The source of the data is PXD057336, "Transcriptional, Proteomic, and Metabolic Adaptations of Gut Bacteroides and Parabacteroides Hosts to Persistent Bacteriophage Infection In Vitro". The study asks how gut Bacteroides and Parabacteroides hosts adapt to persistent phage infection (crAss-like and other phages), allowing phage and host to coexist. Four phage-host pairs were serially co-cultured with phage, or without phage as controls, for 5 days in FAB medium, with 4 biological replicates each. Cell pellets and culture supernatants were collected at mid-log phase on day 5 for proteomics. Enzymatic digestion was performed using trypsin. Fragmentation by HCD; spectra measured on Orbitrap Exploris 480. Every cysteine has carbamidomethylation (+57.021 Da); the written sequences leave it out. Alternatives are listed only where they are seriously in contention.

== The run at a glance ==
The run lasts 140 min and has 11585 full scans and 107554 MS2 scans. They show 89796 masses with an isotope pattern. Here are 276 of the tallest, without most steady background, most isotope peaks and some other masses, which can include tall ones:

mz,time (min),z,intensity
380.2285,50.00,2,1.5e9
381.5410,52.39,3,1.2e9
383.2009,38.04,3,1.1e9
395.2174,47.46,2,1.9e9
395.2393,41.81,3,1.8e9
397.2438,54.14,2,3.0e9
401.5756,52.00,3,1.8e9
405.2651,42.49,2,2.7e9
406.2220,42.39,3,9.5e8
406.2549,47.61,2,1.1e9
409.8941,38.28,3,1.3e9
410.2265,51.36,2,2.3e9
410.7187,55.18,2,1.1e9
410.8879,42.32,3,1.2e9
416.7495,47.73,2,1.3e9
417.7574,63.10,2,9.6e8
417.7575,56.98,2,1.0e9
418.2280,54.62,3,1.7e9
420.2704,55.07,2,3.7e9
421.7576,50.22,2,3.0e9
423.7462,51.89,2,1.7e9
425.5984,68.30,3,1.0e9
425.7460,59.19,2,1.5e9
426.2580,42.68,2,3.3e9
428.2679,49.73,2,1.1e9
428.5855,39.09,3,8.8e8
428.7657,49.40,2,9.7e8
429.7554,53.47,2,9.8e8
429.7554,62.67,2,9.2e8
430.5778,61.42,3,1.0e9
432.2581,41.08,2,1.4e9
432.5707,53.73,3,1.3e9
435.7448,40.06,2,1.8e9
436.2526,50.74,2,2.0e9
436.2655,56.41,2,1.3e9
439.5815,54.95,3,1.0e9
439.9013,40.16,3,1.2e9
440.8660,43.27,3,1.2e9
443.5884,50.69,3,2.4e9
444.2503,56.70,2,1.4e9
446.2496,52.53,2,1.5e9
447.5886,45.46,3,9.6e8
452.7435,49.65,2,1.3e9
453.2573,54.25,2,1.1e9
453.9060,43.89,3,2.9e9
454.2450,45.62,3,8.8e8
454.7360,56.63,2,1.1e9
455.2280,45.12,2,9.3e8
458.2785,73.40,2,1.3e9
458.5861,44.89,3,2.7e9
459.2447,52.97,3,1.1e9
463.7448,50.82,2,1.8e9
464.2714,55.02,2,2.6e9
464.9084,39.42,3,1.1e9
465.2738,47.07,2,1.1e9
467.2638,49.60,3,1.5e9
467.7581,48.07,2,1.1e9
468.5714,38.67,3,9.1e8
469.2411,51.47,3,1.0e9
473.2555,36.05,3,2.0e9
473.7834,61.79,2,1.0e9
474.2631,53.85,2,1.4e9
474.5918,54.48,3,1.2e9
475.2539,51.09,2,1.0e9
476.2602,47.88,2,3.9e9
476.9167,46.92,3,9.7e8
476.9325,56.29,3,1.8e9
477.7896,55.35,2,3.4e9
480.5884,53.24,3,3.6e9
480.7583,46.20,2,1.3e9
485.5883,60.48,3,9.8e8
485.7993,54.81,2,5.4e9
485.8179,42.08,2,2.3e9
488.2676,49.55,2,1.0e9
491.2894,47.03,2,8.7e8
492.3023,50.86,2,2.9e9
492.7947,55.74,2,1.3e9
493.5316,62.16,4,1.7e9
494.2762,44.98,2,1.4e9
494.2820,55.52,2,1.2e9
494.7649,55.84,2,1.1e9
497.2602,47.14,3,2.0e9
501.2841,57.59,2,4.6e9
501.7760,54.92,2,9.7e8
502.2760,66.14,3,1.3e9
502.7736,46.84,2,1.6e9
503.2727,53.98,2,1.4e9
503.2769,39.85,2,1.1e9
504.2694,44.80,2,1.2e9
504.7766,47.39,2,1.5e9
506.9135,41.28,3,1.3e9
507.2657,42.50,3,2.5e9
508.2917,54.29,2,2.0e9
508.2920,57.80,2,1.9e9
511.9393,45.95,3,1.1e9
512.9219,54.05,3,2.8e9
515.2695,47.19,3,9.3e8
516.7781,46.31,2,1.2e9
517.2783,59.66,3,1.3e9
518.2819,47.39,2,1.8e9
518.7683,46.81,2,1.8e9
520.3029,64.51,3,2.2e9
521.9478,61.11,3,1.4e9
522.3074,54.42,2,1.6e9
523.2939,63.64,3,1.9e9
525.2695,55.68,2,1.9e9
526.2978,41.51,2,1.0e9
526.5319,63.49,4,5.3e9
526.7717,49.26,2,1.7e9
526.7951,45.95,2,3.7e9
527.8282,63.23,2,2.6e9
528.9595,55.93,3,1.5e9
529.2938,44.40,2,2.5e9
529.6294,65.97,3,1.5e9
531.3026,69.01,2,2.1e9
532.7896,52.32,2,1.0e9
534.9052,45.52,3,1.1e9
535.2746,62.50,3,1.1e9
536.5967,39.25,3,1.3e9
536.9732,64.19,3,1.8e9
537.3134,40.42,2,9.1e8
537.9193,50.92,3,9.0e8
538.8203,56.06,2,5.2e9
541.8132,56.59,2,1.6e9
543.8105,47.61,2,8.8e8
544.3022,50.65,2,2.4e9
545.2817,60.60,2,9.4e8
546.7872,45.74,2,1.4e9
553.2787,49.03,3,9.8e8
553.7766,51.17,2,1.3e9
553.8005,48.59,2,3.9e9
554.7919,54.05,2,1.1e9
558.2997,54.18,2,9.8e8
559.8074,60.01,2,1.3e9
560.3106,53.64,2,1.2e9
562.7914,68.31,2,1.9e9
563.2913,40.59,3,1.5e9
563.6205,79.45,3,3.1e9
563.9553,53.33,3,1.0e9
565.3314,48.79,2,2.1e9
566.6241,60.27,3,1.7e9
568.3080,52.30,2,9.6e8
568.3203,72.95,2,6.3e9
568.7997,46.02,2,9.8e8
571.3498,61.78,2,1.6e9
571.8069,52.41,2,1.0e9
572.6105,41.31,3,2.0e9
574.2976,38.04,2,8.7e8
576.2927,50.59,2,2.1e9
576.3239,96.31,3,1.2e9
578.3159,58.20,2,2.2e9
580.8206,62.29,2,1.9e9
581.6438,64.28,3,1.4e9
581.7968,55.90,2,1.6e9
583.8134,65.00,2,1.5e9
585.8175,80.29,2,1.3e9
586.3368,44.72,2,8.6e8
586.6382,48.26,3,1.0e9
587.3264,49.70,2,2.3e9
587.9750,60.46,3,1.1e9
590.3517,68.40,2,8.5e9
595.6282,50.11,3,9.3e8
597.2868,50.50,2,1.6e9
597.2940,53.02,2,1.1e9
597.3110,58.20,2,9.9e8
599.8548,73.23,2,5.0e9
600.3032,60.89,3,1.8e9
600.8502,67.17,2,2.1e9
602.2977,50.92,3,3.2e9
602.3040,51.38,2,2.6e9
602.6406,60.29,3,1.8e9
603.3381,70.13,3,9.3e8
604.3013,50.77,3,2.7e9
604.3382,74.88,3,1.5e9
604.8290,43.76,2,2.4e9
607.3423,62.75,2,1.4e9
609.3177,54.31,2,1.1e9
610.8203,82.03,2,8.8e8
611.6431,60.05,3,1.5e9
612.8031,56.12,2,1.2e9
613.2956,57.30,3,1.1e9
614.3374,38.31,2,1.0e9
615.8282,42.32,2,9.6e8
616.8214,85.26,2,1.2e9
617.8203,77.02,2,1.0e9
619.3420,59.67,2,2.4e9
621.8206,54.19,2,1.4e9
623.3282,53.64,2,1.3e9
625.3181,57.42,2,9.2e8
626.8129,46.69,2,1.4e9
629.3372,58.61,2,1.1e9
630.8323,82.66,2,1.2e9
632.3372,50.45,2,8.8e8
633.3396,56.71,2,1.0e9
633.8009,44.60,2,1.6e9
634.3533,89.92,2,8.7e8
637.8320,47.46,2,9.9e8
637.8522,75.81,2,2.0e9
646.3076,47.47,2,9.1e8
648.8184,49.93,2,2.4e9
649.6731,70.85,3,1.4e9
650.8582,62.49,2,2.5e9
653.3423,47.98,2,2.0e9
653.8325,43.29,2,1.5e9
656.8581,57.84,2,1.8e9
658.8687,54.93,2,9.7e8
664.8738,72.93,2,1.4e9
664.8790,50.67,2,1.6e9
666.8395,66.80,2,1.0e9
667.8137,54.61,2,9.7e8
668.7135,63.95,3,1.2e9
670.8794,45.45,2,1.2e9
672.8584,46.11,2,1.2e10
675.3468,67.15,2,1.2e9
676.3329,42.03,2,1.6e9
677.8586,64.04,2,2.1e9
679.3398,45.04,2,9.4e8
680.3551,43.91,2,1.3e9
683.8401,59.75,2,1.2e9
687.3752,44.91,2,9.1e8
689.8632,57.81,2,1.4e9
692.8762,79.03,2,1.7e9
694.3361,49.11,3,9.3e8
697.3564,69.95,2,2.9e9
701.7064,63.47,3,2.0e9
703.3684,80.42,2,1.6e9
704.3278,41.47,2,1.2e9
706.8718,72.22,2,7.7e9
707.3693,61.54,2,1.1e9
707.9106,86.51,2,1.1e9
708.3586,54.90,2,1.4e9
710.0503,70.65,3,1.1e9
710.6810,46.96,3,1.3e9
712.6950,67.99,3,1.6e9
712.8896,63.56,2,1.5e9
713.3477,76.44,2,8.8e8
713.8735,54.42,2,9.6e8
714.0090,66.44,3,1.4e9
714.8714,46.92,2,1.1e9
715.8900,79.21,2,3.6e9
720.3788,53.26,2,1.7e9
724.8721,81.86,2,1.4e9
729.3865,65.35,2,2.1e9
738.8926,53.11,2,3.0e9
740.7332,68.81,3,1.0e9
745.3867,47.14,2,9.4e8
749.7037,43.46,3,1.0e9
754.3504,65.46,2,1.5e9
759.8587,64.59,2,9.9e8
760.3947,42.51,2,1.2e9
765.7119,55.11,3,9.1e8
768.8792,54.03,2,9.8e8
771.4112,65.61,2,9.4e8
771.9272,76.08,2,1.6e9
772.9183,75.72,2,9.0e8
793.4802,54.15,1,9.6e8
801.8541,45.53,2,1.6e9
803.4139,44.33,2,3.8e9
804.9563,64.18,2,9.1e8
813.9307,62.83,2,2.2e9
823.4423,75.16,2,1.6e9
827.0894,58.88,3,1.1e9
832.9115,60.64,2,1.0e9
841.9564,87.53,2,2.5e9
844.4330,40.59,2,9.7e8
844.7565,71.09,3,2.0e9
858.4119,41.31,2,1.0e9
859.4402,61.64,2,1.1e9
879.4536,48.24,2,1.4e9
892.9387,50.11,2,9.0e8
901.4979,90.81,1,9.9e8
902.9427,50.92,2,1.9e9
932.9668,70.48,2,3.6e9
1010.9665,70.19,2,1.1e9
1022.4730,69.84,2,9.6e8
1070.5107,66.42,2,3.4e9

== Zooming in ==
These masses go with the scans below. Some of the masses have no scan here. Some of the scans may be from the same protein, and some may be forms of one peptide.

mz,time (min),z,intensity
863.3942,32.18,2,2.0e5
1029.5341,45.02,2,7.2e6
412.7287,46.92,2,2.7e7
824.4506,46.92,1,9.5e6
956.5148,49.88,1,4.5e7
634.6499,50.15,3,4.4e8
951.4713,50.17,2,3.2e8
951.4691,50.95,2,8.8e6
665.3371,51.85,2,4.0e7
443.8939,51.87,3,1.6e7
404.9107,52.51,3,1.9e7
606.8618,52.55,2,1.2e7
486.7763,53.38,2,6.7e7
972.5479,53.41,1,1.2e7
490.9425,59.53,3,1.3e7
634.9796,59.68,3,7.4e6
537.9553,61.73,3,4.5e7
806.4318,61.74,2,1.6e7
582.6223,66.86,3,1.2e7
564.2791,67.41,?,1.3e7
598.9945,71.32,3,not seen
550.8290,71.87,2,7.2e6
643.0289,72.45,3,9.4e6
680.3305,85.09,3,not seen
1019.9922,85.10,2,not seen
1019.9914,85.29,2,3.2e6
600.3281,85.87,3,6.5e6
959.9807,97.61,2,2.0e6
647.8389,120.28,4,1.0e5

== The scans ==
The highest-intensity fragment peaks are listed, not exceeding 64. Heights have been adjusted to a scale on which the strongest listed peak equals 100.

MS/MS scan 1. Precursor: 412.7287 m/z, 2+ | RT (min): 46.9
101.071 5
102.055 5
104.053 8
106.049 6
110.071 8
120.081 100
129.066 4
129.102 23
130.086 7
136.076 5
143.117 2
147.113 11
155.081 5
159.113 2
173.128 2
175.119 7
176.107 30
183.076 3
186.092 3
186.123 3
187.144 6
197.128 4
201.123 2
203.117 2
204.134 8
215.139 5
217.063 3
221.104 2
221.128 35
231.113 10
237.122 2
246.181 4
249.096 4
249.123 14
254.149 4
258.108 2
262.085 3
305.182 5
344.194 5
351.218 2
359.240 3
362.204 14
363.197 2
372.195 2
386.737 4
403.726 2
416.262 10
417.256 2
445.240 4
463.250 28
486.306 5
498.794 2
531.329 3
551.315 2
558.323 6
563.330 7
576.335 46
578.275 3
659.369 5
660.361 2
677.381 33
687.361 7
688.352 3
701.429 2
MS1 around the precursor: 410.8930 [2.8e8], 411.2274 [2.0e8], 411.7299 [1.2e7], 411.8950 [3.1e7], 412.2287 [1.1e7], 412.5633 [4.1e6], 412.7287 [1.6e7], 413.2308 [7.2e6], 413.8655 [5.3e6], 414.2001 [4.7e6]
Peak labels:
ion	m/z
y1 +K	147.11
y2 +G	204.13
y3 +T	305.18
y6 +LTG	576.34
y7 +T	677.38
b2 +FT	249.12
b3 +L	362.20
b4 +T	463.25
y1-H2O	129.10
y1-NH3	130.09
y2-H2O	186.12
y6-H2O	558.32
y7-H2O	659.37
y7-NH3	660.36
b2-H2O	231.11
b3-H2O	344.19
b4-H2O	445.24
a2	221.13
precursor-H2O^2	403.73
int(TL-CO)	187.14
int(TL-H2O)	197.13
int(TL)	215.14
Imm-F	120.08
Leading candidate: FTLTGTGK - 0.99
Protein: Large ribosomal subunit protein bL35 (rpmI, A0A139KYL9, Bacteroides intestinalis)

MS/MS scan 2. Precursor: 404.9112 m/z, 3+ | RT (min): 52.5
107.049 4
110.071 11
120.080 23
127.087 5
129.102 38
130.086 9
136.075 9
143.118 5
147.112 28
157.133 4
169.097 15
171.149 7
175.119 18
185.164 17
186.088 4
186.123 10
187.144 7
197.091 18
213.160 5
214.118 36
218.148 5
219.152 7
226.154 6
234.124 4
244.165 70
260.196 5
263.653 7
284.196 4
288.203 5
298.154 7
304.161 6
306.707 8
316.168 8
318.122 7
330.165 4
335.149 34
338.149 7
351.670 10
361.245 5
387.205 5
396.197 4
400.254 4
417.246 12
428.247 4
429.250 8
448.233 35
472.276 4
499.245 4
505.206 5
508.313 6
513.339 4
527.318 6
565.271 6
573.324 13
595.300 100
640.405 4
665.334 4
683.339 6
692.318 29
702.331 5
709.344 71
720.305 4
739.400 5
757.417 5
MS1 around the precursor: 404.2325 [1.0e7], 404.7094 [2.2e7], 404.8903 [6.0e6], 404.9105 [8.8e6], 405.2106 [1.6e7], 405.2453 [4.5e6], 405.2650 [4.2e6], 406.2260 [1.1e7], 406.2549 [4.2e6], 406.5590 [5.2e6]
Peak labels:
ion	m/z
y1 +K	147.11
y2 +P	244.17
y4 +ID	472.28
y5 +T	573.32
b2 +VL	213.16
b5 +KDA	527.32
b6 +L	640.41
y1-H2O	129.10
y1-NH3	130.09
y2-H2O	226.15
a2	185.16
Leading candidate: VLKDALTIDPK - 0.99
Protein: Tetratricopeptide repeat protein (DW712_22450, A0A414KZF4, Bacteroides intestinalis)

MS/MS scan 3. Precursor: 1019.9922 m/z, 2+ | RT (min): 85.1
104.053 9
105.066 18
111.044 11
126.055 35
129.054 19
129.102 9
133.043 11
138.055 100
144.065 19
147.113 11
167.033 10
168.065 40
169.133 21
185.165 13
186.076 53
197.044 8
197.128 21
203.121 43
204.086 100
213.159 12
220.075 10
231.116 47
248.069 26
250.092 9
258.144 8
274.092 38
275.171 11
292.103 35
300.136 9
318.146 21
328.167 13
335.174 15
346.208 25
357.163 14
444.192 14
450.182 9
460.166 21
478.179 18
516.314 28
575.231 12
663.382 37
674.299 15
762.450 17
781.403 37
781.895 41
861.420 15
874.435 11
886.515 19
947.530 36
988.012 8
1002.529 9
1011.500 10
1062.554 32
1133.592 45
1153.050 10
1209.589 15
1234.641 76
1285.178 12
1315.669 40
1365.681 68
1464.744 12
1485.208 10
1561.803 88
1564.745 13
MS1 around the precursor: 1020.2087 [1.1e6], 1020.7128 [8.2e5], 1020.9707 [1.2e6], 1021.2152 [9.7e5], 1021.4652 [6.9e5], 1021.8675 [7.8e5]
Peak labels:
ion	m/z
y1 +K	147.11
y2 +Q	275.17
y3 +A	346.21
y5 +GL	516.31
y6 +F	663.38
y7 +V	762.45
y9 +GQ	947.53
y10 +D	1062.55
y11 +A	1133.59
y12 +T	1234.64
y13 +M	1365.68
y14 +V	1464.74
y15 +P	1561.80
y15^2	781.40
y16^2 +C	861.42
b2 +MV	231.12
b3 +S	318.15
b4 +C	478.18
b5 +P	575.23
b6 +V	674.30
y1-H2O	129.10
y2-NH3	258.14
b3-H2O	300.14
b4-H2O	460.17
a2	203.12
a4	450.18
int(PV-CO)	169.13
int(PV)	197.13
int(SC-CO)	220.08
int(SC)	248.07
int(PVM)	328.17
int(VSCP)	444.19
Imm-M	104.05
Imm-C(cam)	133.04
Leading candidate: MVSCPVMTADGQVFGLAQK - 0.99
Protein: Tetratricopeptide repeat protein (DW712_22450, A0A414KZF4, Bacteroides intestinalis)

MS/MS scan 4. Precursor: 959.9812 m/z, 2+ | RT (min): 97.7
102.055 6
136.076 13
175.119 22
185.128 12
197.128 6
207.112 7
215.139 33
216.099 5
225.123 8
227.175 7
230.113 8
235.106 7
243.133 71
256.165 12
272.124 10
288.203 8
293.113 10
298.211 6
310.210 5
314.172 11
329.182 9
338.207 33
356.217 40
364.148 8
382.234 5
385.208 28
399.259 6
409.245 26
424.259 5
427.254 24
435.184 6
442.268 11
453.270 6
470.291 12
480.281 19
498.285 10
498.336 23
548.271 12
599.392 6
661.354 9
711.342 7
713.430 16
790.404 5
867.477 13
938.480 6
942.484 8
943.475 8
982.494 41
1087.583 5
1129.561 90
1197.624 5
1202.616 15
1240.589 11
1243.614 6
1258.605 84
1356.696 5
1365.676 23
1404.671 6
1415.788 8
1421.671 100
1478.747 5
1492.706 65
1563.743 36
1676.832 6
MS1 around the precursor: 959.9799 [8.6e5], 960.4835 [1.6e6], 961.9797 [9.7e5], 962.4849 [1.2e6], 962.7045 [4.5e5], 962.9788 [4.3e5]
Peak labels: nothing assigned
Leading candidate: none found

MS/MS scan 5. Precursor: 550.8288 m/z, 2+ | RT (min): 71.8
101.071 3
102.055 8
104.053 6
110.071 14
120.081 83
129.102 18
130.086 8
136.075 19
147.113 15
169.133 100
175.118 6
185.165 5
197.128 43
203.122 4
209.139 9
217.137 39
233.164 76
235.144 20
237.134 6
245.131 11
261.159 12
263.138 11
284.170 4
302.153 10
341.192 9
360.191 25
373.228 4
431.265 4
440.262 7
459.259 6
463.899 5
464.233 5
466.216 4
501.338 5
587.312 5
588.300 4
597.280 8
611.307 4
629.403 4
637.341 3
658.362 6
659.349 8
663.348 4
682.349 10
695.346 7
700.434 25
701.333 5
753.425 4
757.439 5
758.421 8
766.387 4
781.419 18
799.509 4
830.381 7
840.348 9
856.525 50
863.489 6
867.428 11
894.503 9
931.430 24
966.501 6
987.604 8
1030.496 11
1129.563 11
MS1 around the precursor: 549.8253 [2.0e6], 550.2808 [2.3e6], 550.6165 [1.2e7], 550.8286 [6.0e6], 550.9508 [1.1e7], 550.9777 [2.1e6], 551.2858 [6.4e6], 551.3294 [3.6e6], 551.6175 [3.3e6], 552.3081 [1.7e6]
Peak labels:
ion	m/z
y1 +K	147.11
y4 +LQL	501.34
y5 +Q	629.40
y6 +A	700.43
y7 +V	799.51
y8 +G	856.53
b2 +LM	245.13
b3 +G	302.15
y1-H2O	129.10
y1-NH3	130.09
a2	217.14
Imm-Q	101.07
Imm-M	104.05
Leading candidate: LMGVAQLQLK - 0.99
Protein: Tetratricopeptide repeat protein (DW712_22450, A0A414KZF4, Bacteroides intestinalis)
Looks chimeric with: FIPVYVTENM[Oxidation]VGHK (3+, m/z 550.62): b2 261.16, y2 284.17, y3 341.19, y4 440.26, y7 830.38, y8 931.43, y9 1030.50

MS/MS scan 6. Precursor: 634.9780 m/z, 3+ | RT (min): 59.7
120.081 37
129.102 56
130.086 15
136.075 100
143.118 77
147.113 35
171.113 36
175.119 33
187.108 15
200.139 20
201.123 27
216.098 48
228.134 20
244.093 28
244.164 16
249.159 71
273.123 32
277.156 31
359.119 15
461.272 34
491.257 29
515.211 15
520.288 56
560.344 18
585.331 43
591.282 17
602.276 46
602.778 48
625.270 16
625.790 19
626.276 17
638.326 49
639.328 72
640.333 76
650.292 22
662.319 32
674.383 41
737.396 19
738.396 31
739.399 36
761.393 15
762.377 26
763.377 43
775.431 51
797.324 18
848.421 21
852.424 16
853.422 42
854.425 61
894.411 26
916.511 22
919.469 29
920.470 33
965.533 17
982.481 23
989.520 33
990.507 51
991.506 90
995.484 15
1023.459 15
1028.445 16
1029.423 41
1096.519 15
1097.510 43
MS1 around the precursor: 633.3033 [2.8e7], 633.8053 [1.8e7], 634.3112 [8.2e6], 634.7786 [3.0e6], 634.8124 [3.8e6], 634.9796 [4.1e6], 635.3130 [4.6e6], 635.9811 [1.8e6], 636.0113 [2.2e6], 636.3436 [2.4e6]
Peak labels:
ion	m/z
y1 +K	147.11
y4 +SQV	461.27
y5 +V	560.34
y6 +N	674.38
y7 +T	775.43
y9 +DV	989.52
b9	1029.42
b9^2	515.21
y1-H2O	129.10
y1-NH3	130.09
b7-H2O	797.32
a2	201.12
Leading candidate: N[Deamidated]LCHSTTVDVTNVSQVK - 0.55
Protein: Large ribosomal subunit protein bL35 (rpmI, A0A139KYL9, Bacteroides intestinalis), if the peptide is right

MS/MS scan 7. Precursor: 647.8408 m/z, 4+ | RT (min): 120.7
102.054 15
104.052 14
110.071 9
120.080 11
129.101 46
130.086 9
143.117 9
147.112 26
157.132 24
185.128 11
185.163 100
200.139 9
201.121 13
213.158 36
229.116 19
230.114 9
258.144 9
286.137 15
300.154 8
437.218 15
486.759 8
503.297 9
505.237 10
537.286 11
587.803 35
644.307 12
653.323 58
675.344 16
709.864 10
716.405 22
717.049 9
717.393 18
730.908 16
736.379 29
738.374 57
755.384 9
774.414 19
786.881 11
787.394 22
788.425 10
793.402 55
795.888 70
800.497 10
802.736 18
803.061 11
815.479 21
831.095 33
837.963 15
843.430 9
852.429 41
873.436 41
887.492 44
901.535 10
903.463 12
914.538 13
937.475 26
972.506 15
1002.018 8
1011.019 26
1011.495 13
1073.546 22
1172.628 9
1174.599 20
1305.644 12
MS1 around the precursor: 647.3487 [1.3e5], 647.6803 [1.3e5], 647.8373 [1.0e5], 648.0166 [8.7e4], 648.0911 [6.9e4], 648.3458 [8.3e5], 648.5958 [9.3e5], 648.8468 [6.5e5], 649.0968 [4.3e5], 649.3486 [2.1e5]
Peak labels:
ion	m/z
y1 +K	147.11
y13^2	730.91
y15^2 +DV	837.96
y16^2 +V	887.49
y21^3	787.39
y1-H2O	129.10
y1-NH3	130.09
y7-NH3	815.48
y8-NH3	914.54
a2	200.14
Imm-E	102.05
Imm-M	104.05
Imm-H	110.07
Leading candidate: NLCHSTTVDVTNVSQVKELLAMK as its M+1 isotope - 0.50 or N[Deamidated]LCHSTTVDVTNVSQVKELLAMK - 0.10
Deamidation and a 13C precursor both add about 1 Da.
Protein: Large ribosomal subunit protein bL35 (rpmI, A0A139KYL9, Bacteroides intestinalis), if the peptide is right

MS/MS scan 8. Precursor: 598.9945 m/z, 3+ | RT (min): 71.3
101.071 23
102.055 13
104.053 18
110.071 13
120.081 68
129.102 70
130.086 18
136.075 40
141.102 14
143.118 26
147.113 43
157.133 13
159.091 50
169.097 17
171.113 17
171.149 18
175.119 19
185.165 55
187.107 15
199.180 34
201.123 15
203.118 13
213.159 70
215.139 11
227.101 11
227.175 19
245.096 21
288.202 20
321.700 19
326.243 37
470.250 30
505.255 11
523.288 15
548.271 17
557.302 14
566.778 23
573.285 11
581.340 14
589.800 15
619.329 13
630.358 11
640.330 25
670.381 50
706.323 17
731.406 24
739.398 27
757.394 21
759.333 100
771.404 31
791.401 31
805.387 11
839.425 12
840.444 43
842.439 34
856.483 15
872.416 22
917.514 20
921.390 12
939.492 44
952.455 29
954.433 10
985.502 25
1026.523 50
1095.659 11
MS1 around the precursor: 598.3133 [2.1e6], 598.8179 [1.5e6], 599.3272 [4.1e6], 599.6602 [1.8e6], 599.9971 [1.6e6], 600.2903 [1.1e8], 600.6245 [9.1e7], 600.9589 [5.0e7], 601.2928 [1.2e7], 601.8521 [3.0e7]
Peak labels:
ion	m/z
y1 +K	147.11
y5	523.29
y7 +TF	771.40
y8 +A	842.44
y9 +P	939.49
y9^2	470.25
y10 +S	1026.52
b5	557.30
b6 +I	670.38
b8 +VS	856.48
y1-H2O	129.10
y1-NH3	130.09
y2-NH3	201.12
y10-NH3^2	505.26
Imm-F	120.08
Leading candidate: VNKTNIVSPATFFSAAK - 0.99
Protein: Tetratricopeptide repeat protein (DW712_22450, A0A414KZF4, Bacteroides intestinalis)

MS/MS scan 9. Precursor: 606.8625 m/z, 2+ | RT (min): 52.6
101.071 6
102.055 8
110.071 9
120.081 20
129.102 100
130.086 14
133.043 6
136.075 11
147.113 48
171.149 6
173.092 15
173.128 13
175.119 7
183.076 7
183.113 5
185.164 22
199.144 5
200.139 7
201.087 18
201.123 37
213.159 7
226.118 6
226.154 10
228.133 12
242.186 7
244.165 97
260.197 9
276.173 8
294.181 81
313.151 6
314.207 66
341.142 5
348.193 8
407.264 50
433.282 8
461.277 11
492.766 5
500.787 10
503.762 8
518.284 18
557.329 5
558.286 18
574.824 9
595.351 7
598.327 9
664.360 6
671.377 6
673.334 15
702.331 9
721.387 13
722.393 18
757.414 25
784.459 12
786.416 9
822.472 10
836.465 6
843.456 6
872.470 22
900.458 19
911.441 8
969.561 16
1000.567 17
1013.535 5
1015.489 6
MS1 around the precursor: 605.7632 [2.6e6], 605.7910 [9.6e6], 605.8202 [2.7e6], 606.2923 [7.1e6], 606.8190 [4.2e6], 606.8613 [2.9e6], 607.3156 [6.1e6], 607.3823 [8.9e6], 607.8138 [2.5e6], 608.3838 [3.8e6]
Same neutral mass as scan 2, in a different charge state and at about the same time. Recurring here: scan 2's b2, y1 and y2.
Peak labels:
ion	m/z
y1 +K	147.11
y2 +P	244.17
y8	872.47
y9 +K	1000.57
y9^2	500.79
y10^2 +L	557.33
b2 +VL	213.16
b9	969.56
y1-H2O	129.10
y1-NH3	130.09
y2-H2O	226.15
a2	185.16
Leading candidate: VLKDALTIDPK - 0.99
Protein: Tetratricopeptide repeat protein (DW712_22450, A0A414KZF4, Bacteroides intestinalis)

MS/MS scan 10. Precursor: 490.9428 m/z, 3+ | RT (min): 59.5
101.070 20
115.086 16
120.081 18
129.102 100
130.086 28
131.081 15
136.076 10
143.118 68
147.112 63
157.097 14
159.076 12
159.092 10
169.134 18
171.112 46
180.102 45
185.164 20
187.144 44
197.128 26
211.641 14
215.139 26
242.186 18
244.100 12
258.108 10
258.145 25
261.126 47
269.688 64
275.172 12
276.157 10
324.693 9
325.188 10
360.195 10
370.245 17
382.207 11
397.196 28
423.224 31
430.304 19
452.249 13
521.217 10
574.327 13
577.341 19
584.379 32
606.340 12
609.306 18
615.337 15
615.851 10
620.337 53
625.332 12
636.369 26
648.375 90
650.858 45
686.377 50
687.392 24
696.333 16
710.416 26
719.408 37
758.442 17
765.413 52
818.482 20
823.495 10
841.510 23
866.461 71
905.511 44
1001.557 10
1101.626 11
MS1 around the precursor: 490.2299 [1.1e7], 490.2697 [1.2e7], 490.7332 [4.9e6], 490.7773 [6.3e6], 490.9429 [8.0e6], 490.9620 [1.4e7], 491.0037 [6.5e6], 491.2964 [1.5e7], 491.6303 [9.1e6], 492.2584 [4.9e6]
Peak labels:
ion	m/z
y1 +K	147.11
y2 +Q	275.17
y5 +EVA	574.33
y6 +L	687.39
y7 +A	758.44
y9 +DK	1001.56
y11^2 +DI	615.34
y12^2 +A	650.86
y13^2 +A	686.38
b2 +VA	171.11
y1-H2O	129.10
y1-NH3	130.09
y2-NH3	258.15
y11-H2O^2	606.34
b5-H2O	452.25
a2	143.12
int(AAD)	258.11
Imm-Q	101.07
Leading candidate: VAADIDKALEVAQK - 0.99
Protein: Tetratricopeptide repeat protein (DW712_22450, A0A414KZF4, Bacteroides intestinalis)

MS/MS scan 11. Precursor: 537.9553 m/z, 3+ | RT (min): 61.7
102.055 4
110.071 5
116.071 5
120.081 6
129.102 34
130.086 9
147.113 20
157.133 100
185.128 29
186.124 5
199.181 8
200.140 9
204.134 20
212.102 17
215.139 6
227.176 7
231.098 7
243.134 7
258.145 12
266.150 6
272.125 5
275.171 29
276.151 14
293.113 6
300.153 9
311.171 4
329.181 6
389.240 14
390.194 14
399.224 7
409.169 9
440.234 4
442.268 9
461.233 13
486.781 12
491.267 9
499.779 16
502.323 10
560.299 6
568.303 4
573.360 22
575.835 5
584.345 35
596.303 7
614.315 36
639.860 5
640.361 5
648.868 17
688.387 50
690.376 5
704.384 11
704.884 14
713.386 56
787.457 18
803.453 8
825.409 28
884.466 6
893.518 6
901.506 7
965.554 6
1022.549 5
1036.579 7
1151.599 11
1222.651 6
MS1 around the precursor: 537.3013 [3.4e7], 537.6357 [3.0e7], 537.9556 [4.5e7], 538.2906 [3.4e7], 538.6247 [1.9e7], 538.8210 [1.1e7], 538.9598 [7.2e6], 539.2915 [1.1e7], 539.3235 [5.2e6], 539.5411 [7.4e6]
Peak labels:
ion	m/z
y1 +K	147.11
y3 +IE	389.24
y4 +L	502.32
y5 +A	573.36
y6 +D	688.39
y7 +V	787.46
y8 +N	901.51
y9^2 +P	499.78
b2 +AK	200.14
b3 +E	329.18
b4 +L	442.27
b6 +GD	614.32
b8 +PN	825.41
y1-H2O	129.10
y1-NH3	130.09
y2-H2O	258.15
y8-NH3	884.47
y9-NH3^2	491.27
b3-H2O	311.17
b6-H2O	596.30
int(ELG)	300.15
int(VDAL)	399.22
Imm-E	102.06
Leading candidate: AKELGDPNVDALIEK - 0.99
Protein: Tetratricopeptide repeat protein (DW712_22450, A0A414KZF4, Bacteroides intestinalis)

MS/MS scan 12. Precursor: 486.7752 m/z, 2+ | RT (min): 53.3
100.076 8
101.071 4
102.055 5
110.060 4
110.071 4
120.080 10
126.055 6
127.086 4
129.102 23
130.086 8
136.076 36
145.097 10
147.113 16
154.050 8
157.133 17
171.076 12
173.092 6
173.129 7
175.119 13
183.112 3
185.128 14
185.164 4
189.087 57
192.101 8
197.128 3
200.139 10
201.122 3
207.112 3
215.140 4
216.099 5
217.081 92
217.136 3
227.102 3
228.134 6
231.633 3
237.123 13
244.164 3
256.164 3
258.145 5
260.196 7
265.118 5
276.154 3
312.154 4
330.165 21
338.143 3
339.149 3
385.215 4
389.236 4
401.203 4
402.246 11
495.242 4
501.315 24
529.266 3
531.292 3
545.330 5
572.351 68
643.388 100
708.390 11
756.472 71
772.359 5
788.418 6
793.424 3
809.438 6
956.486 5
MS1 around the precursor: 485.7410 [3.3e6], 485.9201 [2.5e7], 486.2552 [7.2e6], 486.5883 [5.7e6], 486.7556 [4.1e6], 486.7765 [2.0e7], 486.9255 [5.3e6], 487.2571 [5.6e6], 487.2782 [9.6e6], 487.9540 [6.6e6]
Peak labels:
ion	m/z
y1 +R	175.12
y3 +NI	402.25
y4 +V	501.32
y5 +A	572.35
y6 +A	643.39
y7 +L	756.47
b2 +SE	217.08
b3 +L	330.17
b4 +A	401.20
y3-NH3	385.22
b3-H2O	312.15
a2	189.09
int(LA-CO)	157.13
int(LA)	185.13
int(NI-CO)	200.14
int(NI)	228.13
int(LAA)	256.16
Imm-E	102.06
Leading candidate: SELAAVNIR - 0.99
Protein: Tetratricopeptide repeat protein (DW712_22450, A0A414KZF4, Bacteroides intestinalis)

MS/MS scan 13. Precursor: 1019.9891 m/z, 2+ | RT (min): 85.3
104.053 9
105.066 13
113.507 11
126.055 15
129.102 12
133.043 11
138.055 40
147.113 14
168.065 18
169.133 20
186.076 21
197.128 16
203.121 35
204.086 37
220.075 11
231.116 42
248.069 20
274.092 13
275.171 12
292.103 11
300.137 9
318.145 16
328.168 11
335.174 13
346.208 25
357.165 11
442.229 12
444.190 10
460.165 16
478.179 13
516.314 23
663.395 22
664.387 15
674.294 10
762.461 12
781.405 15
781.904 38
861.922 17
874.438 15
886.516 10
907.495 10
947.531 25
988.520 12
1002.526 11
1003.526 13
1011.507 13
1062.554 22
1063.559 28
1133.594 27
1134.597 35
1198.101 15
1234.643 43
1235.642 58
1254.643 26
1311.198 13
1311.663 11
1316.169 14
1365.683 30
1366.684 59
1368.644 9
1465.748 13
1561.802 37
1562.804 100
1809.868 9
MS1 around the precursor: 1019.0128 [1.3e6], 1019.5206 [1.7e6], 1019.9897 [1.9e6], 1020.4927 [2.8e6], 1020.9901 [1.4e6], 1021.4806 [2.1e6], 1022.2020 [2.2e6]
Same precursor as scan 3 and at about the same time. The peaks in common include that scan's y5, y9, y10, y11, y12, y13, y15 and y15^2.
Peak labels:
ion	m/z
y1 +K	147.11
y2 +Q	275.17
y3 +A	346.21
y5 +GL	516.31
y9	947.53
y10 +D	1062.55
y11 +A	1133.59
y12 +T	1234.64
y13 +M	1365.68
y15 +PV	1561.80
y15^2	781.41
b2 +MV	231.12
b3 +S	318.15
b4 +C	478.18
b6 +PV	674.29
y1-H2O	129.10
b3-H2O	300.14
b4-H2O	460.17
a2	203.12
int(PVM)	328.17
int(VSCP)	444.19
Imm-M	104.05
Imm-C(cam)	133.04
y10 isotope	1063.56
y11 isotope	1134.60
y12 isotope	1235.64
Leading candidate: MVSCPVMTADGQVFGLAQK - 0.99
Protein: Tetratricopeptide repeat protein (DW712_22450, A0A414KZF4, Bacteroides intestinalis)

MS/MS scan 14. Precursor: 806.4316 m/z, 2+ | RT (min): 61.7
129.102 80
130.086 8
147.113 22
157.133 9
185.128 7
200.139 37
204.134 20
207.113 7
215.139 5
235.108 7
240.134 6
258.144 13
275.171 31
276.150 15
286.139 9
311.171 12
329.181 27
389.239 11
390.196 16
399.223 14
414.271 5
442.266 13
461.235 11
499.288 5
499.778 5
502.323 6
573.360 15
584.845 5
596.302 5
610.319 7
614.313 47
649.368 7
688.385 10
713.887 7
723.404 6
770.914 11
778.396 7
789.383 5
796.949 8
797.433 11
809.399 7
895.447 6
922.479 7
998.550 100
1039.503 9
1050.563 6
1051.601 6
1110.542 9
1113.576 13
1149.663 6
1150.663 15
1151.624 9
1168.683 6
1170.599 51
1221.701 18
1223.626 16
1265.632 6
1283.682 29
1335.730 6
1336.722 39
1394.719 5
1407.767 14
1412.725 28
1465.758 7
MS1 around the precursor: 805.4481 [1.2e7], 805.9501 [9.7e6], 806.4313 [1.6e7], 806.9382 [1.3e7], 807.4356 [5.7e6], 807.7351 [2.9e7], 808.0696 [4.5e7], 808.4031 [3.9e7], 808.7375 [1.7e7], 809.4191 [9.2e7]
Same neutral mass as scan 11, at another charge and at about the same time. Shared peaks include scan 11's b4, b6, y1, y3, y4, y5, y6 and y9^2.
Peak labels:
ion	m/z
y1 +K	147.11
y3 +IE	389.24
y4 +L	502.32
y5 +A	573.36
y6 +D	688.39
y9 +PNV	998.55
y9^2	499.78
y10 +D	1113.58
y11 +G	1170.60
y12 +L	1283.68
y13 +E	1412.73
y14^2 +K	770.91
b2 +AK	200.14
b3 +E	329.18
b4 +L	442.27
b5 +G	499.29
b6 +D	614.31
b10	1039.50
b11 +A	1110.54
b12 +L	1223.63
b14 +IE	1465.76
y1-H2O	129.10
y1-NH3	130.09
y2-H2O	258.14
y13-H2O	1394.72
b3-H2O	311.17
b6-H2O	596.30
a4	414.27
precursor-H2O^2	797.43
int(AL-CO)	157.13
int(AL)	185.13
int(LGD)	286.14
int(VDAL)	399.22
int(PNVDAL)	610.32
Leading candidate: AKELGDPNVDALIEK - 0.99
Protein: Tetratricopeptide repeat protein (DW712_22450, A0A414KZF4, Bacteroides intestinalis)

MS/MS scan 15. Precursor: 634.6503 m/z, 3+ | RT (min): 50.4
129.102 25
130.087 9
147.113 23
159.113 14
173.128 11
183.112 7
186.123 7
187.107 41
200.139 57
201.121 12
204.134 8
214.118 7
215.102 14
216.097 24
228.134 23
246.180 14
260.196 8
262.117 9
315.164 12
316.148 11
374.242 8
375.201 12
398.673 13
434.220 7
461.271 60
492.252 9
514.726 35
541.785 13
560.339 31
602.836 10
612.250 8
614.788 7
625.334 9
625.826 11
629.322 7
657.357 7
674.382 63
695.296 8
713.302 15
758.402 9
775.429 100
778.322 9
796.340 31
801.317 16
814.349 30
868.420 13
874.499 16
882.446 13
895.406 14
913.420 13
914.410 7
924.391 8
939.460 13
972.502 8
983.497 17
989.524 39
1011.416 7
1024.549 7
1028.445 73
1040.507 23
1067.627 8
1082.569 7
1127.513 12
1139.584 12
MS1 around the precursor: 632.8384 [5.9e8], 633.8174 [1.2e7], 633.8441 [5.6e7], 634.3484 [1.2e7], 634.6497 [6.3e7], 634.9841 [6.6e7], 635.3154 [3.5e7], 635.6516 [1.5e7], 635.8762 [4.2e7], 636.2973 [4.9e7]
Peak labels:
ion	m/z
y1 +K	147.11
y2 +V	246.18
y3 +Q	374.24
y4 +S	461.27
y5 +V	560.34
y6 +N	674.38
y7 +T	775.43
y8 +V	874.50
y9 +D	989.52
b2 +NL	228.13
b5 +CHS	612.25
b6 +T	713.30
b7 +T	814.35
b8 +V	913.42
b9 +D	1028.45
b9^2	514.73
b10 +V	1127.51
b11^2 +T	614.79
y1-H2O	129.10
y1-NH3	130.09
y6-NH3	657.36
y7-NH3	758.40
y9-NH3	972.50
b6-H2O	695.30
b7-H2O	796.34
b7-H2O^2	398.67
b8-H2O	895.41
b9-NH3	1011.42
a2	200.14
int(VS-CO)	159.11
int(TV-CO)	173.13
int(TV-H2O)	183.11
int(NV-CO)	186.12
int(VS)	187.11
int(TV)	201.12
int(NV)	214.12
int(VD)	215.10
int(TN)	216.10
int(VTN)	315.16
int(TVD)	316.15
Leading candidate: NLCHSTTVDVTNVSQVK - 0.99
Protein: Large ribosomal subunit protein bL35 (rpmI, A0A139KYL9, Bacteroides intestinalis)

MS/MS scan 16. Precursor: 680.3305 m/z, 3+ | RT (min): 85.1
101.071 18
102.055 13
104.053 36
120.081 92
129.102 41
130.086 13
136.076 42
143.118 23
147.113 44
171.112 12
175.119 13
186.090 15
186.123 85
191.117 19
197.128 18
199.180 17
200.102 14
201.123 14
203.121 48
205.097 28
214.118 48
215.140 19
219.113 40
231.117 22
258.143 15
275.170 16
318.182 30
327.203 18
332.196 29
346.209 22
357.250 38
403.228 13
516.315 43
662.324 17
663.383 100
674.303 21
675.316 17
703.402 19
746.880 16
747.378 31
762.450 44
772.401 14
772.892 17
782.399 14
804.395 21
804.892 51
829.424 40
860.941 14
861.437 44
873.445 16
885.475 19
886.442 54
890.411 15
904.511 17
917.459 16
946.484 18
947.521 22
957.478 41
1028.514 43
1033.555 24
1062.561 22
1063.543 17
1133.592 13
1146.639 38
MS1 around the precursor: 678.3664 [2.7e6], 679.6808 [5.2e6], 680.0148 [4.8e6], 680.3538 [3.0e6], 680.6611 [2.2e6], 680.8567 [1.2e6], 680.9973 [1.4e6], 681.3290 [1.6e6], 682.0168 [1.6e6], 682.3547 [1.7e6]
The same neutral mass as scan 3, in a different charge state and at about the same time. Shared peaks include scan 3's y2, y3, y5, y6, y7, y9, y10 and y11.
Peak labels:
ion	m/z
y1 +K	147.11
y2 +Q	275.17
y3 +A	346.21
y5 +GL	516.32
y6 +F	663.38
y6^2	332.20
y7 +V	762.45
y9 +GQ	947.52
y10 +D	1062.56
y11 +A	1133.59
b2 +MV	231.12
b6	674.30
y1-H2O	129.10
y1-NH3	130.09
y2-NH3	258.14
y15-H2O^2	772.40
y15-NH3^2	772.89
a2	203.12
int(FGL)	318.18
Imm-Q	101.07
Imm-M	104.05
Imm-F	120.08
Leading candidate: MVSCPVMTADGQVFGLAQK - 0.99
Protein: Tetratricopeptide repeat protein (DW712_22450, A0A414KZF4, Bacteroides intestinalis)

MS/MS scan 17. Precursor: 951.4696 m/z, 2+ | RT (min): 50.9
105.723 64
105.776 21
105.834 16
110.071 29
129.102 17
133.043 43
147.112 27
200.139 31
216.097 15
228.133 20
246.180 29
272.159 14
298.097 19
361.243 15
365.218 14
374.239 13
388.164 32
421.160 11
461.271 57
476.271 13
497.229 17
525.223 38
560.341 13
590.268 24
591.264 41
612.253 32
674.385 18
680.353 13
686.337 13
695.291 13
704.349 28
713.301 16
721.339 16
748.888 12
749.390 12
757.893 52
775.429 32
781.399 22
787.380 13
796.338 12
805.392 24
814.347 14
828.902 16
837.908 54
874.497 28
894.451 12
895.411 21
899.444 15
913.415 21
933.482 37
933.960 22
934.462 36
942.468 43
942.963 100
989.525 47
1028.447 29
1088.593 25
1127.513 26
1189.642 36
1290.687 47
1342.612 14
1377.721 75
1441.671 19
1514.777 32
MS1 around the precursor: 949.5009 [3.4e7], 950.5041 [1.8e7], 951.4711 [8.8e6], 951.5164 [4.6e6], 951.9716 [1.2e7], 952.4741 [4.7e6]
The same neutral mass as scan 15, at another charge and at about the same time. Recurring here: that scan's y2, y3, y4, y5, y6, y7, y8 and y9.
Peak labels:
ion	m/z
y1 +K	147.11
y2 +V	246.18
y3 +Q	374.24
y4 +S	461.27
y5 +V	560.34
y6 +N	674.39
y7 +T	775.43
y8 +V	874.50
y9 +D	989.53
y10 +V	1088.59
y11 +T	1189.64
y12 +T	1290.69
y13 +S	1377.72
y14 +H	1514.78
y14^2	757.89
y15^2 +C	837.91
y16^2 +L	894.45
b2 +NL	228.13
b3 +C	388.16
b4 +H	525.22
b5 +S	612.25
b6 +T	713.30
b7 +T	814.35
b8 +V	913.42
b9 +D	1028.45
b10 +V	1127.51
b12 +TN	1342.61
b13 +V	1441.67
b13^2	721.34
y1-H2O	129.10
y13-H2O^2	680.35
y14-H2O^2	748.89
b6-H2O	695.29
b7-H2O	796.34
b8-H2O	895.41
a2	200.14
a4	497.23
precursor-H2O^2	942.47
precursor-NH3^2	942.96
int(TN)	216.10
int(CH)	298.10
Imm-H	110.07
Imm-C(cam)	133.04
y14-H2O^2 isotope	749.39
Leading candidate: NLCHSTTVDVTNVSQVK - 0.99
Protein: Large ribosomal subunit protein bL35 (rpmI, A0A139KYL9, Bacteroides intestinalis)

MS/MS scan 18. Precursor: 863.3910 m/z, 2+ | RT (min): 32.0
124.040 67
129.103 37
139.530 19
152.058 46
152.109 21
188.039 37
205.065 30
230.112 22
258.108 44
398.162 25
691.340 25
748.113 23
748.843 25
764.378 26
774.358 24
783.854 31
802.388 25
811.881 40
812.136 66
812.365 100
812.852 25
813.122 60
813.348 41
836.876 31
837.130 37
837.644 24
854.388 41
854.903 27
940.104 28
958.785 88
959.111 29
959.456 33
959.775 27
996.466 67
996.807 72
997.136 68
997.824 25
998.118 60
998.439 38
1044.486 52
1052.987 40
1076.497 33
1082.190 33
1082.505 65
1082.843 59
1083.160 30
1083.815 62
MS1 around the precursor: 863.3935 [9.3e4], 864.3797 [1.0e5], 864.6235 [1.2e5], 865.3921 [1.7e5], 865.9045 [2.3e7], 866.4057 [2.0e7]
Peak labels:
ion	m/z
y8	998.44
y1-H2O	129.10
precursor-H2O^2	854.39
Leading candidate: KYSFAMDDM[Oxidation]MPFVK - 0.30 or KYSFAMDDMM[Oxidation]PFVK - 0.25 or KYSFAM[Oxidation]DDMMPFVK - 0.05
The doubt is over which residue is modified.
Protein: DUF3857 domain-containing protein (BT_2374, Q8A568, Bacteroides thetaiotaomicron), if the peptide is right

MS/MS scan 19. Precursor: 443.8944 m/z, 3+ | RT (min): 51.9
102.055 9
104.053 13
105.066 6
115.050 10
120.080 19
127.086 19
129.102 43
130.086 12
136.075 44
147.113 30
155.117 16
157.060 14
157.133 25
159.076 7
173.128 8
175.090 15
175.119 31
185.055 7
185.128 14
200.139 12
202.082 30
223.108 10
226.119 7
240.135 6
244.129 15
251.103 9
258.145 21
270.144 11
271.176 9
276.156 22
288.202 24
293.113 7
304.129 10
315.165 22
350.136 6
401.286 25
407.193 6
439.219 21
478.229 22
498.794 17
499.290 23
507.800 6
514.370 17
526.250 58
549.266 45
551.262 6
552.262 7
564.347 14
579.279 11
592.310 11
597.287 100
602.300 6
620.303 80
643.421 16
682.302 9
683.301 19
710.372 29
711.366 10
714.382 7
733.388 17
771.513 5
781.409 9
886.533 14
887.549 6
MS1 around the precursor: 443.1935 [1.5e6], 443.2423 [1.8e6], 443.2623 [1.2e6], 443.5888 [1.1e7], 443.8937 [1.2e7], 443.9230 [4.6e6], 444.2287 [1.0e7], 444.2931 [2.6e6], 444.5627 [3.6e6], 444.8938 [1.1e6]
Peak labels:
ion	m/z
y1 +K	147.11
y2 +E	276.16
y3 +Y	439.22
y4 +S	526.25
y5 +A	597.29
y6 +L	710.37
y7 +A	781.41
b2 +KD	244.13
b3 +Y	407.19
b4 +A	478.23
b5 +A	549.27
b6 +A	620.30
b7 +L	733.39
y1-H2O	129.10
y1-NH3	130.09
y2-H2O	258.15
y5-H2O	579.28
b2-H2O	226.12
a6	592.31
int(AL-CO)	157.13
int(AS)	159.08
int(AL)	185.13
int(SY-CO)	223.11
int(SY)	251.10
int(YE)	293.11
int(DYA)	350.14
Imm-E	102.06
Imm-Y	136.08
Leading candidate: KDYAAALASYEK - 0.99
Protein: Tetratricopeptide repeat protein (DW712_22450, A0A414KZF4, Bacteroides intestinalis)
Looks chimeric with: SNIQDKELILR (3+, m/z 443.59): y1 175.12, b2 202.08, y2 288.20, b3 315.17, y3 401.29, y4 514.37, y6 771.51, y7 886.53

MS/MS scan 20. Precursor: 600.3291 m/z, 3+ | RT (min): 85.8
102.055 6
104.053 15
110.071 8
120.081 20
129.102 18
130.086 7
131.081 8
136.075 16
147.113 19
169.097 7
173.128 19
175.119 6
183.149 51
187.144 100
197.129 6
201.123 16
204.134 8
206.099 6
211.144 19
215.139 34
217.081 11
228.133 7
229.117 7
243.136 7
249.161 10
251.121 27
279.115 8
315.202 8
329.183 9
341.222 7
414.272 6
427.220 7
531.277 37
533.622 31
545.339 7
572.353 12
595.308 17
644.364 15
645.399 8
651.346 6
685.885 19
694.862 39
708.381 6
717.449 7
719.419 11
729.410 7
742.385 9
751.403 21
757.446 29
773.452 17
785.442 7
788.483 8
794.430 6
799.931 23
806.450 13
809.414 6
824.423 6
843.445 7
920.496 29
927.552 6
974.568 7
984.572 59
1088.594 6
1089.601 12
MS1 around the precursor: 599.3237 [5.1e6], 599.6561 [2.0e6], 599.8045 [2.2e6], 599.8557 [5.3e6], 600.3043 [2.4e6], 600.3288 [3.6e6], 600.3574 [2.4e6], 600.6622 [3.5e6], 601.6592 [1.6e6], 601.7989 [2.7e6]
Peak labels:
ion	m/z
y1 +K	147.11
y7	717.45
y8 +A	788.48
y12^2	651.35
y13^2 +S	694.86
y14^2 +L	751.40
y15^2 +P	799.93
y15^3	533.62
y16^2 +S	843.45
b2 +IS	201.12
y1-H2O	129.10
y1-NH3	130.09
a2	173.13
Imm-H	110.07
Imm-F	120.08
Leading candidate: ISPLSFNDHALSSIGIK - 0.99
Protein: Tetratricopeptide repeat protein (DW712_22450, A0A414KZF4, Bacteroides intestinalis)
Looks chimeric with: TIGGIIIPDTAK (2+, m/z 599.85): b2 215.14, b4 329.18, y5 531.28, y6 644.36, y7 757.45, y9 927.55, y10 984.57

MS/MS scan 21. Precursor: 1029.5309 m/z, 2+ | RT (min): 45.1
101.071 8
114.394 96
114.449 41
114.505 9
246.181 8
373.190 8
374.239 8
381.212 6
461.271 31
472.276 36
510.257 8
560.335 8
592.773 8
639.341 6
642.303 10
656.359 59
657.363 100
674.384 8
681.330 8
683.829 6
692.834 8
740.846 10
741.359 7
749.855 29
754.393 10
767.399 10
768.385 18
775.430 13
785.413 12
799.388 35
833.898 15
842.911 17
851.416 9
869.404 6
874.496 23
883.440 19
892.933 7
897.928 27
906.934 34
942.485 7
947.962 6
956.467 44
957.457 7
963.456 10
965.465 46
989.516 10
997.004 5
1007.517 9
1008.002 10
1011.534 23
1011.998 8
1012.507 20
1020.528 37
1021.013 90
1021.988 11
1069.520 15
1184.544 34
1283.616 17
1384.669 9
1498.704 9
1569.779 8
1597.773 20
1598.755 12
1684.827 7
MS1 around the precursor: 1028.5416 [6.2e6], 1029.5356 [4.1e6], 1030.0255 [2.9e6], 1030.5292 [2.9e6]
Against scan 15, the neutral mass is about 156.12 Da heavier. The peaks in common include scan 15's y2, y3, y4, y5, y6, y7, y8 and y9. Moved by the same mass, divided by the ion's charge: scan 15's b6 to 869.40 (b7 here), b8 to 1069.52 (b9 here), b9 to 1184.54 (b10 here), b9^2 to 592.77 (b10^2 here), b10 to 1283.62 (b11 here).
Peak labels:
ion	m/z
y2 +VK	246.18
y3 +Q	374.24
y4 +S	461.27
y5 +V	560.34
y6 +N	674.38
y7 +T	775.43
y8 +V	874.50
y9 +D	989.52
b5	681.33
b7 +ST	869.40
b9 +TV	1069.52
b10 +D	1184.54
b10^2	592.77
b11 +V	1283.62
b12 +T	1384.67
b12^2	692.83
b13 +N	1498.70
b13^2	749.86
b14 +V	1597.77
b14^2	799.39
b15^2 +S	842.91
b16^2 +Q	906.93
b17^2 +V	956.47
b12-H2O^2	683.83
b13-H2O^2	740.85
b15-H2O^2	833.90
b16-H2O^2	897.93
b17-NH3^2	947.96
a14	1569.78
precursor-NH3^2	1021.01
Imm-Q	101.07
Leading candidate: RNLCHSTTVDVTNVSQVK - 0.90
Protein: Large ribosomal subunit protein bL35 (rpmI, A0A139KYL9, Bacteroides intestinalis)

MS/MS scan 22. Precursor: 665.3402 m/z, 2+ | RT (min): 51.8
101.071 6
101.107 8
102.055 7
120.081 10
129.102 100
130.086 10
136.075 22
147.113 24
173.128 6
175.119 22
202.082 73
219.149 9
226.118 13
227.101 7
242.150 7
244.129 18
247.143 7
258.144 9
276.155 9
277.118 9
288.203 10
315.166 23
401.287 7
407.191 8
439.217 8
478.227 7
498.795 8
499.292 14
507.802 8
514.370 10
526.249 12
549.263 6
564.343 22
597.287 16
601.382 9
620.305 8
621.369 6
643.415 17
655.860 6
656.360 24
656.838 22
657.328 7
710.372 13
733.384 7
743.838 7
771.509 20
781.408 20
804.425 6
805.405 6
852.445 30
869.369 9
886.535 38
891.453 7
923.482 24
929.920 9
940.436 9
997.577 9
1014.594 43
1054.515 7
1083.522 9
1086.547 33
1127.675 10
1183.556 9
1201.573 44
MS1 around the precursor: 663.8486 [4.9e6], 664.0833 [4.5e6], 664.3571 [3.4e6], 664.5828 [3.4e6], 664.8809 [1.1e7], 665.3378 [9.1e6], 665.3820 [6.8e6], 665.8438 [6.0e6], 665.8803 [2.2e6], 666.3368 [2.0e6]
Same neutral mass as scan 19, in a different charge state and at about the same time. The peaks in common include that scan's b7, y1, y2, y3, y4, y5, y6 and y7.
Peak labels:
ion	m/z
y1 +K	147.11
y2 +E	276.16
y3 +Y	439.22
y4 +S	526.25
y5 +A	597.29
y6 +L	710.37
y7 +A	781.41
y8 +A	852.45
y9 +A	923.48
y10 +Y	1086.55
y11 +D	1201.57
b2 +KD	244.13
b3 +Y	407.19
b4 +A	478.23
b5 +A	549.26
b6 +A	620.31
b7 +L	733.38
b8 +A	804.43
b9 +S	891.45
b10 +Y	1054.52
b11 +E	1183.56
y1-H2O	129.10
y1-NH3	130.09
y2-H2O	258.14
b2-H2O	226.12
b2-NH3	227.10
a1	101.11
Imm-E	102.06
Imm-Y	136.08
Leading candidate: KDYAAALASYEK - 0.99
Protein: Tetratricopeptide repeat protein (DW712_22450, A0A414KZF4, Bacteroides intestinalis)
Looks chimeric with: SNIQDKELILR (2+, m/z 664.88): y1 175.12, b2 202.08, y2 288.20, b3 315.17, y3 401.29, y4 514.37, y5 643.42, y6 771.51, y7 886.54, y8 1014.59, y9 1127.68

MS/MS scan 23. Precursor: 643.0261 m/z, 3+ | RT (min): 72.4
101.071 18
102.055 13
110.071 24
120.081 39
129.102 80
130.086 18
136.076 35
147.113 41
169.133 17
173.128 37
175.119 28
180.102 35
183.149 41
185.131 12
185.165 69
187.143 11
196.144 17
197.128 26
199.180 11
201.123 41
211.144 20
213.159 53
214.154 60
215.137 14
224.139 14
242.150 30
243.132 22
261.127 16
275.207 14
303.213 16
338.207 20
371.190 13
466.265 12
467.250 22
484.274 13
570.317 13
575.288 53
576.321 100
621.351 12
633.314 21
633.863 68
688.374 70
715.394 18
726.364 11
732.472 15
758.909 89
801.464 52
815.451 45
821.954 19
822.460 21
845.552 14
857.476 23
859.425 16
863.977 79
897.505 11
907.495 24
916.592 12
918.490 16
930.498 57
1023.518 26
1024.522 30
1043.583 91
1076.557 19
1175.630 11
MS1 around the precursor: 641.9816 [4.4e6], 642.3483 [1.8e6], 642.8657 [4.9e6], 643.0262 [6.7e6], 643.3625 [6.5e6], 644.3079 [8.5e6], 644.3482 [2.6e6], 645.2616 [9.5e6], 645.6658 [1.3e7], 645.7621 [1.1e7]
Relative to scan 20, the neutral mass is about 128.09 Da heavier. Recurring here: that scan's b2 and y1. Shifted by that mass, divided by the ion's charge: scan 20's y7 to 845.55 (y8 here), y12^2 to 715.39 (y13^2 here), y13^2 to 758.91 (y14^2 here), y14^2 to 815.45 (y15^2 here), y15^2 to 863.98 (y16^2 here).
Peak labels:
ion	m/z
y1 +K	147.11
y2 +K	275.21
y8	845.55
y13^2	715.39
y14^2 +S	758.91
y15^2 +L	815.45
y16^2 +P	863.98
y17^2 +S	907.50
b2 +IS	201.12
y1-H2O	129.10
y1-NH3	130.09
y11-NH3^2	576.32
b12-NH3^2	633.31
a2	173.13
Imm-H	110.07
Imm-F	120.08
Leading candidate: ISPLSFNDHALSSIGIKK - 0.99
Protein: Tetratricopeptide repeat protein (DW712_22450, A0A414KZF4, Bacteroides intestinalis)
Looks chimeric with: QILEIISQNAR (2+, m/z 642.87): y1 175.12, b2 242.15, b4 484.27, y5 575.29, y6 688.37, y8 930.50, y9 1043.58

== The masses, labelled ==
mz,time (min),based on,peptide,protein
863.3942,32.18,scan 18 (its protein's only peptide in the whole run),KYSFAMDDM[Oxidation]MPFVK (only a guess),"DUF3857 domain-containing protein (Q8A568), if the peptide is right (rests on one peptide)"
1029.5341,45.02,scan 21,RNLCHSTTVDVTNVSQVK,rpmI
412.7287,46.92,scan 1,FTLTGTGK,rpmI
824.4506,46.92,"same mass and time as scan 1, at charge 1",FTLTGTGK,rpmI
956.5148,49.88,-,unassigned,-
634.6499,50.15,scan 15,NLCHSTTVDVTNVSQVK,rpmI
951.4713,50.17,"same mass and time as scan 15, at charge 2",NLCHSTTVDVTNVSQVK,rpmI
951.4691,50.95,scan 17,NLCHSTTVDVTNVSQVK,rpmI
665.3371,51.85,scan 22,KDYAAALASYEK,Tetratricopeptide repeat protein (A0A414KZF4)
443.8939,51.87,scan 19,KDYAAALASYEK,Tetratricopeptide repeat protein (A0A414KZF4)
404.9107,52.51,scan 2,VLKDALTIDPK,Tetratricopeptide repeat protein (A0A414KZF4)
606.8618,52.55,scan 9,VLKDALTIDPK,Tetratricopeptide repeat protein (A0A414KZF4)
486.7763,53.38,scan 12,SELAAVNIR,Tetratricopeptide repeat protein (A0A414KZF4)
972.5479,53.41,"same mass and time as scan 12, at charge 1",SELAAVNIR,Tetratricopeptide repeat protein (A0A414KZF4)
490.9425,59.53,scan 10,VAADIDKALEVAQK,Tetratricopeptide repeat protein (A0A414KZF4)
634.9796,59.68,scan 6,N[Deamidated]LCHSTTVDVTNVSQVK (uncertain),"rpmI, if the peptide is right"
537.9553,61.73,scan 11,AKELGDPNVDALIEK,Tetratricopeptide repeat protein (A0A414KZF4)
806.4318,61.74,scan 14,AKELGDPNVDALIEK,Tetratricopeptide repeat protein (A0A414KZF4)
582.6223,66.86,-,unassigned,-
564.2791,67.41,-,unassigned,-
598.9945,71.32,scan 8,VNKTNIVSPATFFSAAK,Tetratricopeptide repeat protein (A0A414KZF4)
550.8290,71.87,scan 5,LMGVAQLQLK,Tetratricopeptide repeat protein (A0A414KZF4)
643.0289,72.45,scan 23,ISPLSFNDHALSSIGIKK,Tetratricopeptide repeat protein (A0A414KZF4)
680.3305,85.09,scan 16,MVSCPVMTADGQVFGLAQK,Tetratricopeptide repeat protein (A0A414KZF4)
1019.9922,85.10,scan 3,MVSCPVMTADGQVFGLAQK,Tetratricopeptide repeat protein (A0A414KZF4)
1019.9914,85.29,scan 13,MVSCPVMTADGQVFGLAQK,Tetratricopeptide repeat protein (A0A414KZF4)
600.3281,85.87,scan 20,ISPLSFNDHALSSIGIK,Tetratricopeptide repeat protein (A0A414KZF4)
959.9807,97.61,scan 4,unassigned,-
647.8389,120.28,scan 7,NLCHSTTVDVTNVSQVKELLAMK as its M+1 isotope (only a guess),"rpmI, if the peptide is right"

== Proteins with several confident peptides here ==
- Scans 1, 15, 17 and 21: 3 peptides of Large ribosomal subunit protein bL35 (rpmI, A0A139KYL9, Bacteroides intestinalis). These scans cover residues 14-21 and 42-59 of its 65 residues. Scans 6 and 7 may belong here too.
- Scans 2, 3, 5, 8, 9, 10, 11, 12, 13, 14, 16, 19, 20, 22 and 23: 10 peptides of Tetratricopeptide repeat protein (DW712_22450, A0A414KZF4, Bacteroides intestinalis). These scans cover residues 166-184, 207-224, 287-300, 360-388, 494-502, 512-522, 529-538 and 550-564 of its 567 residues.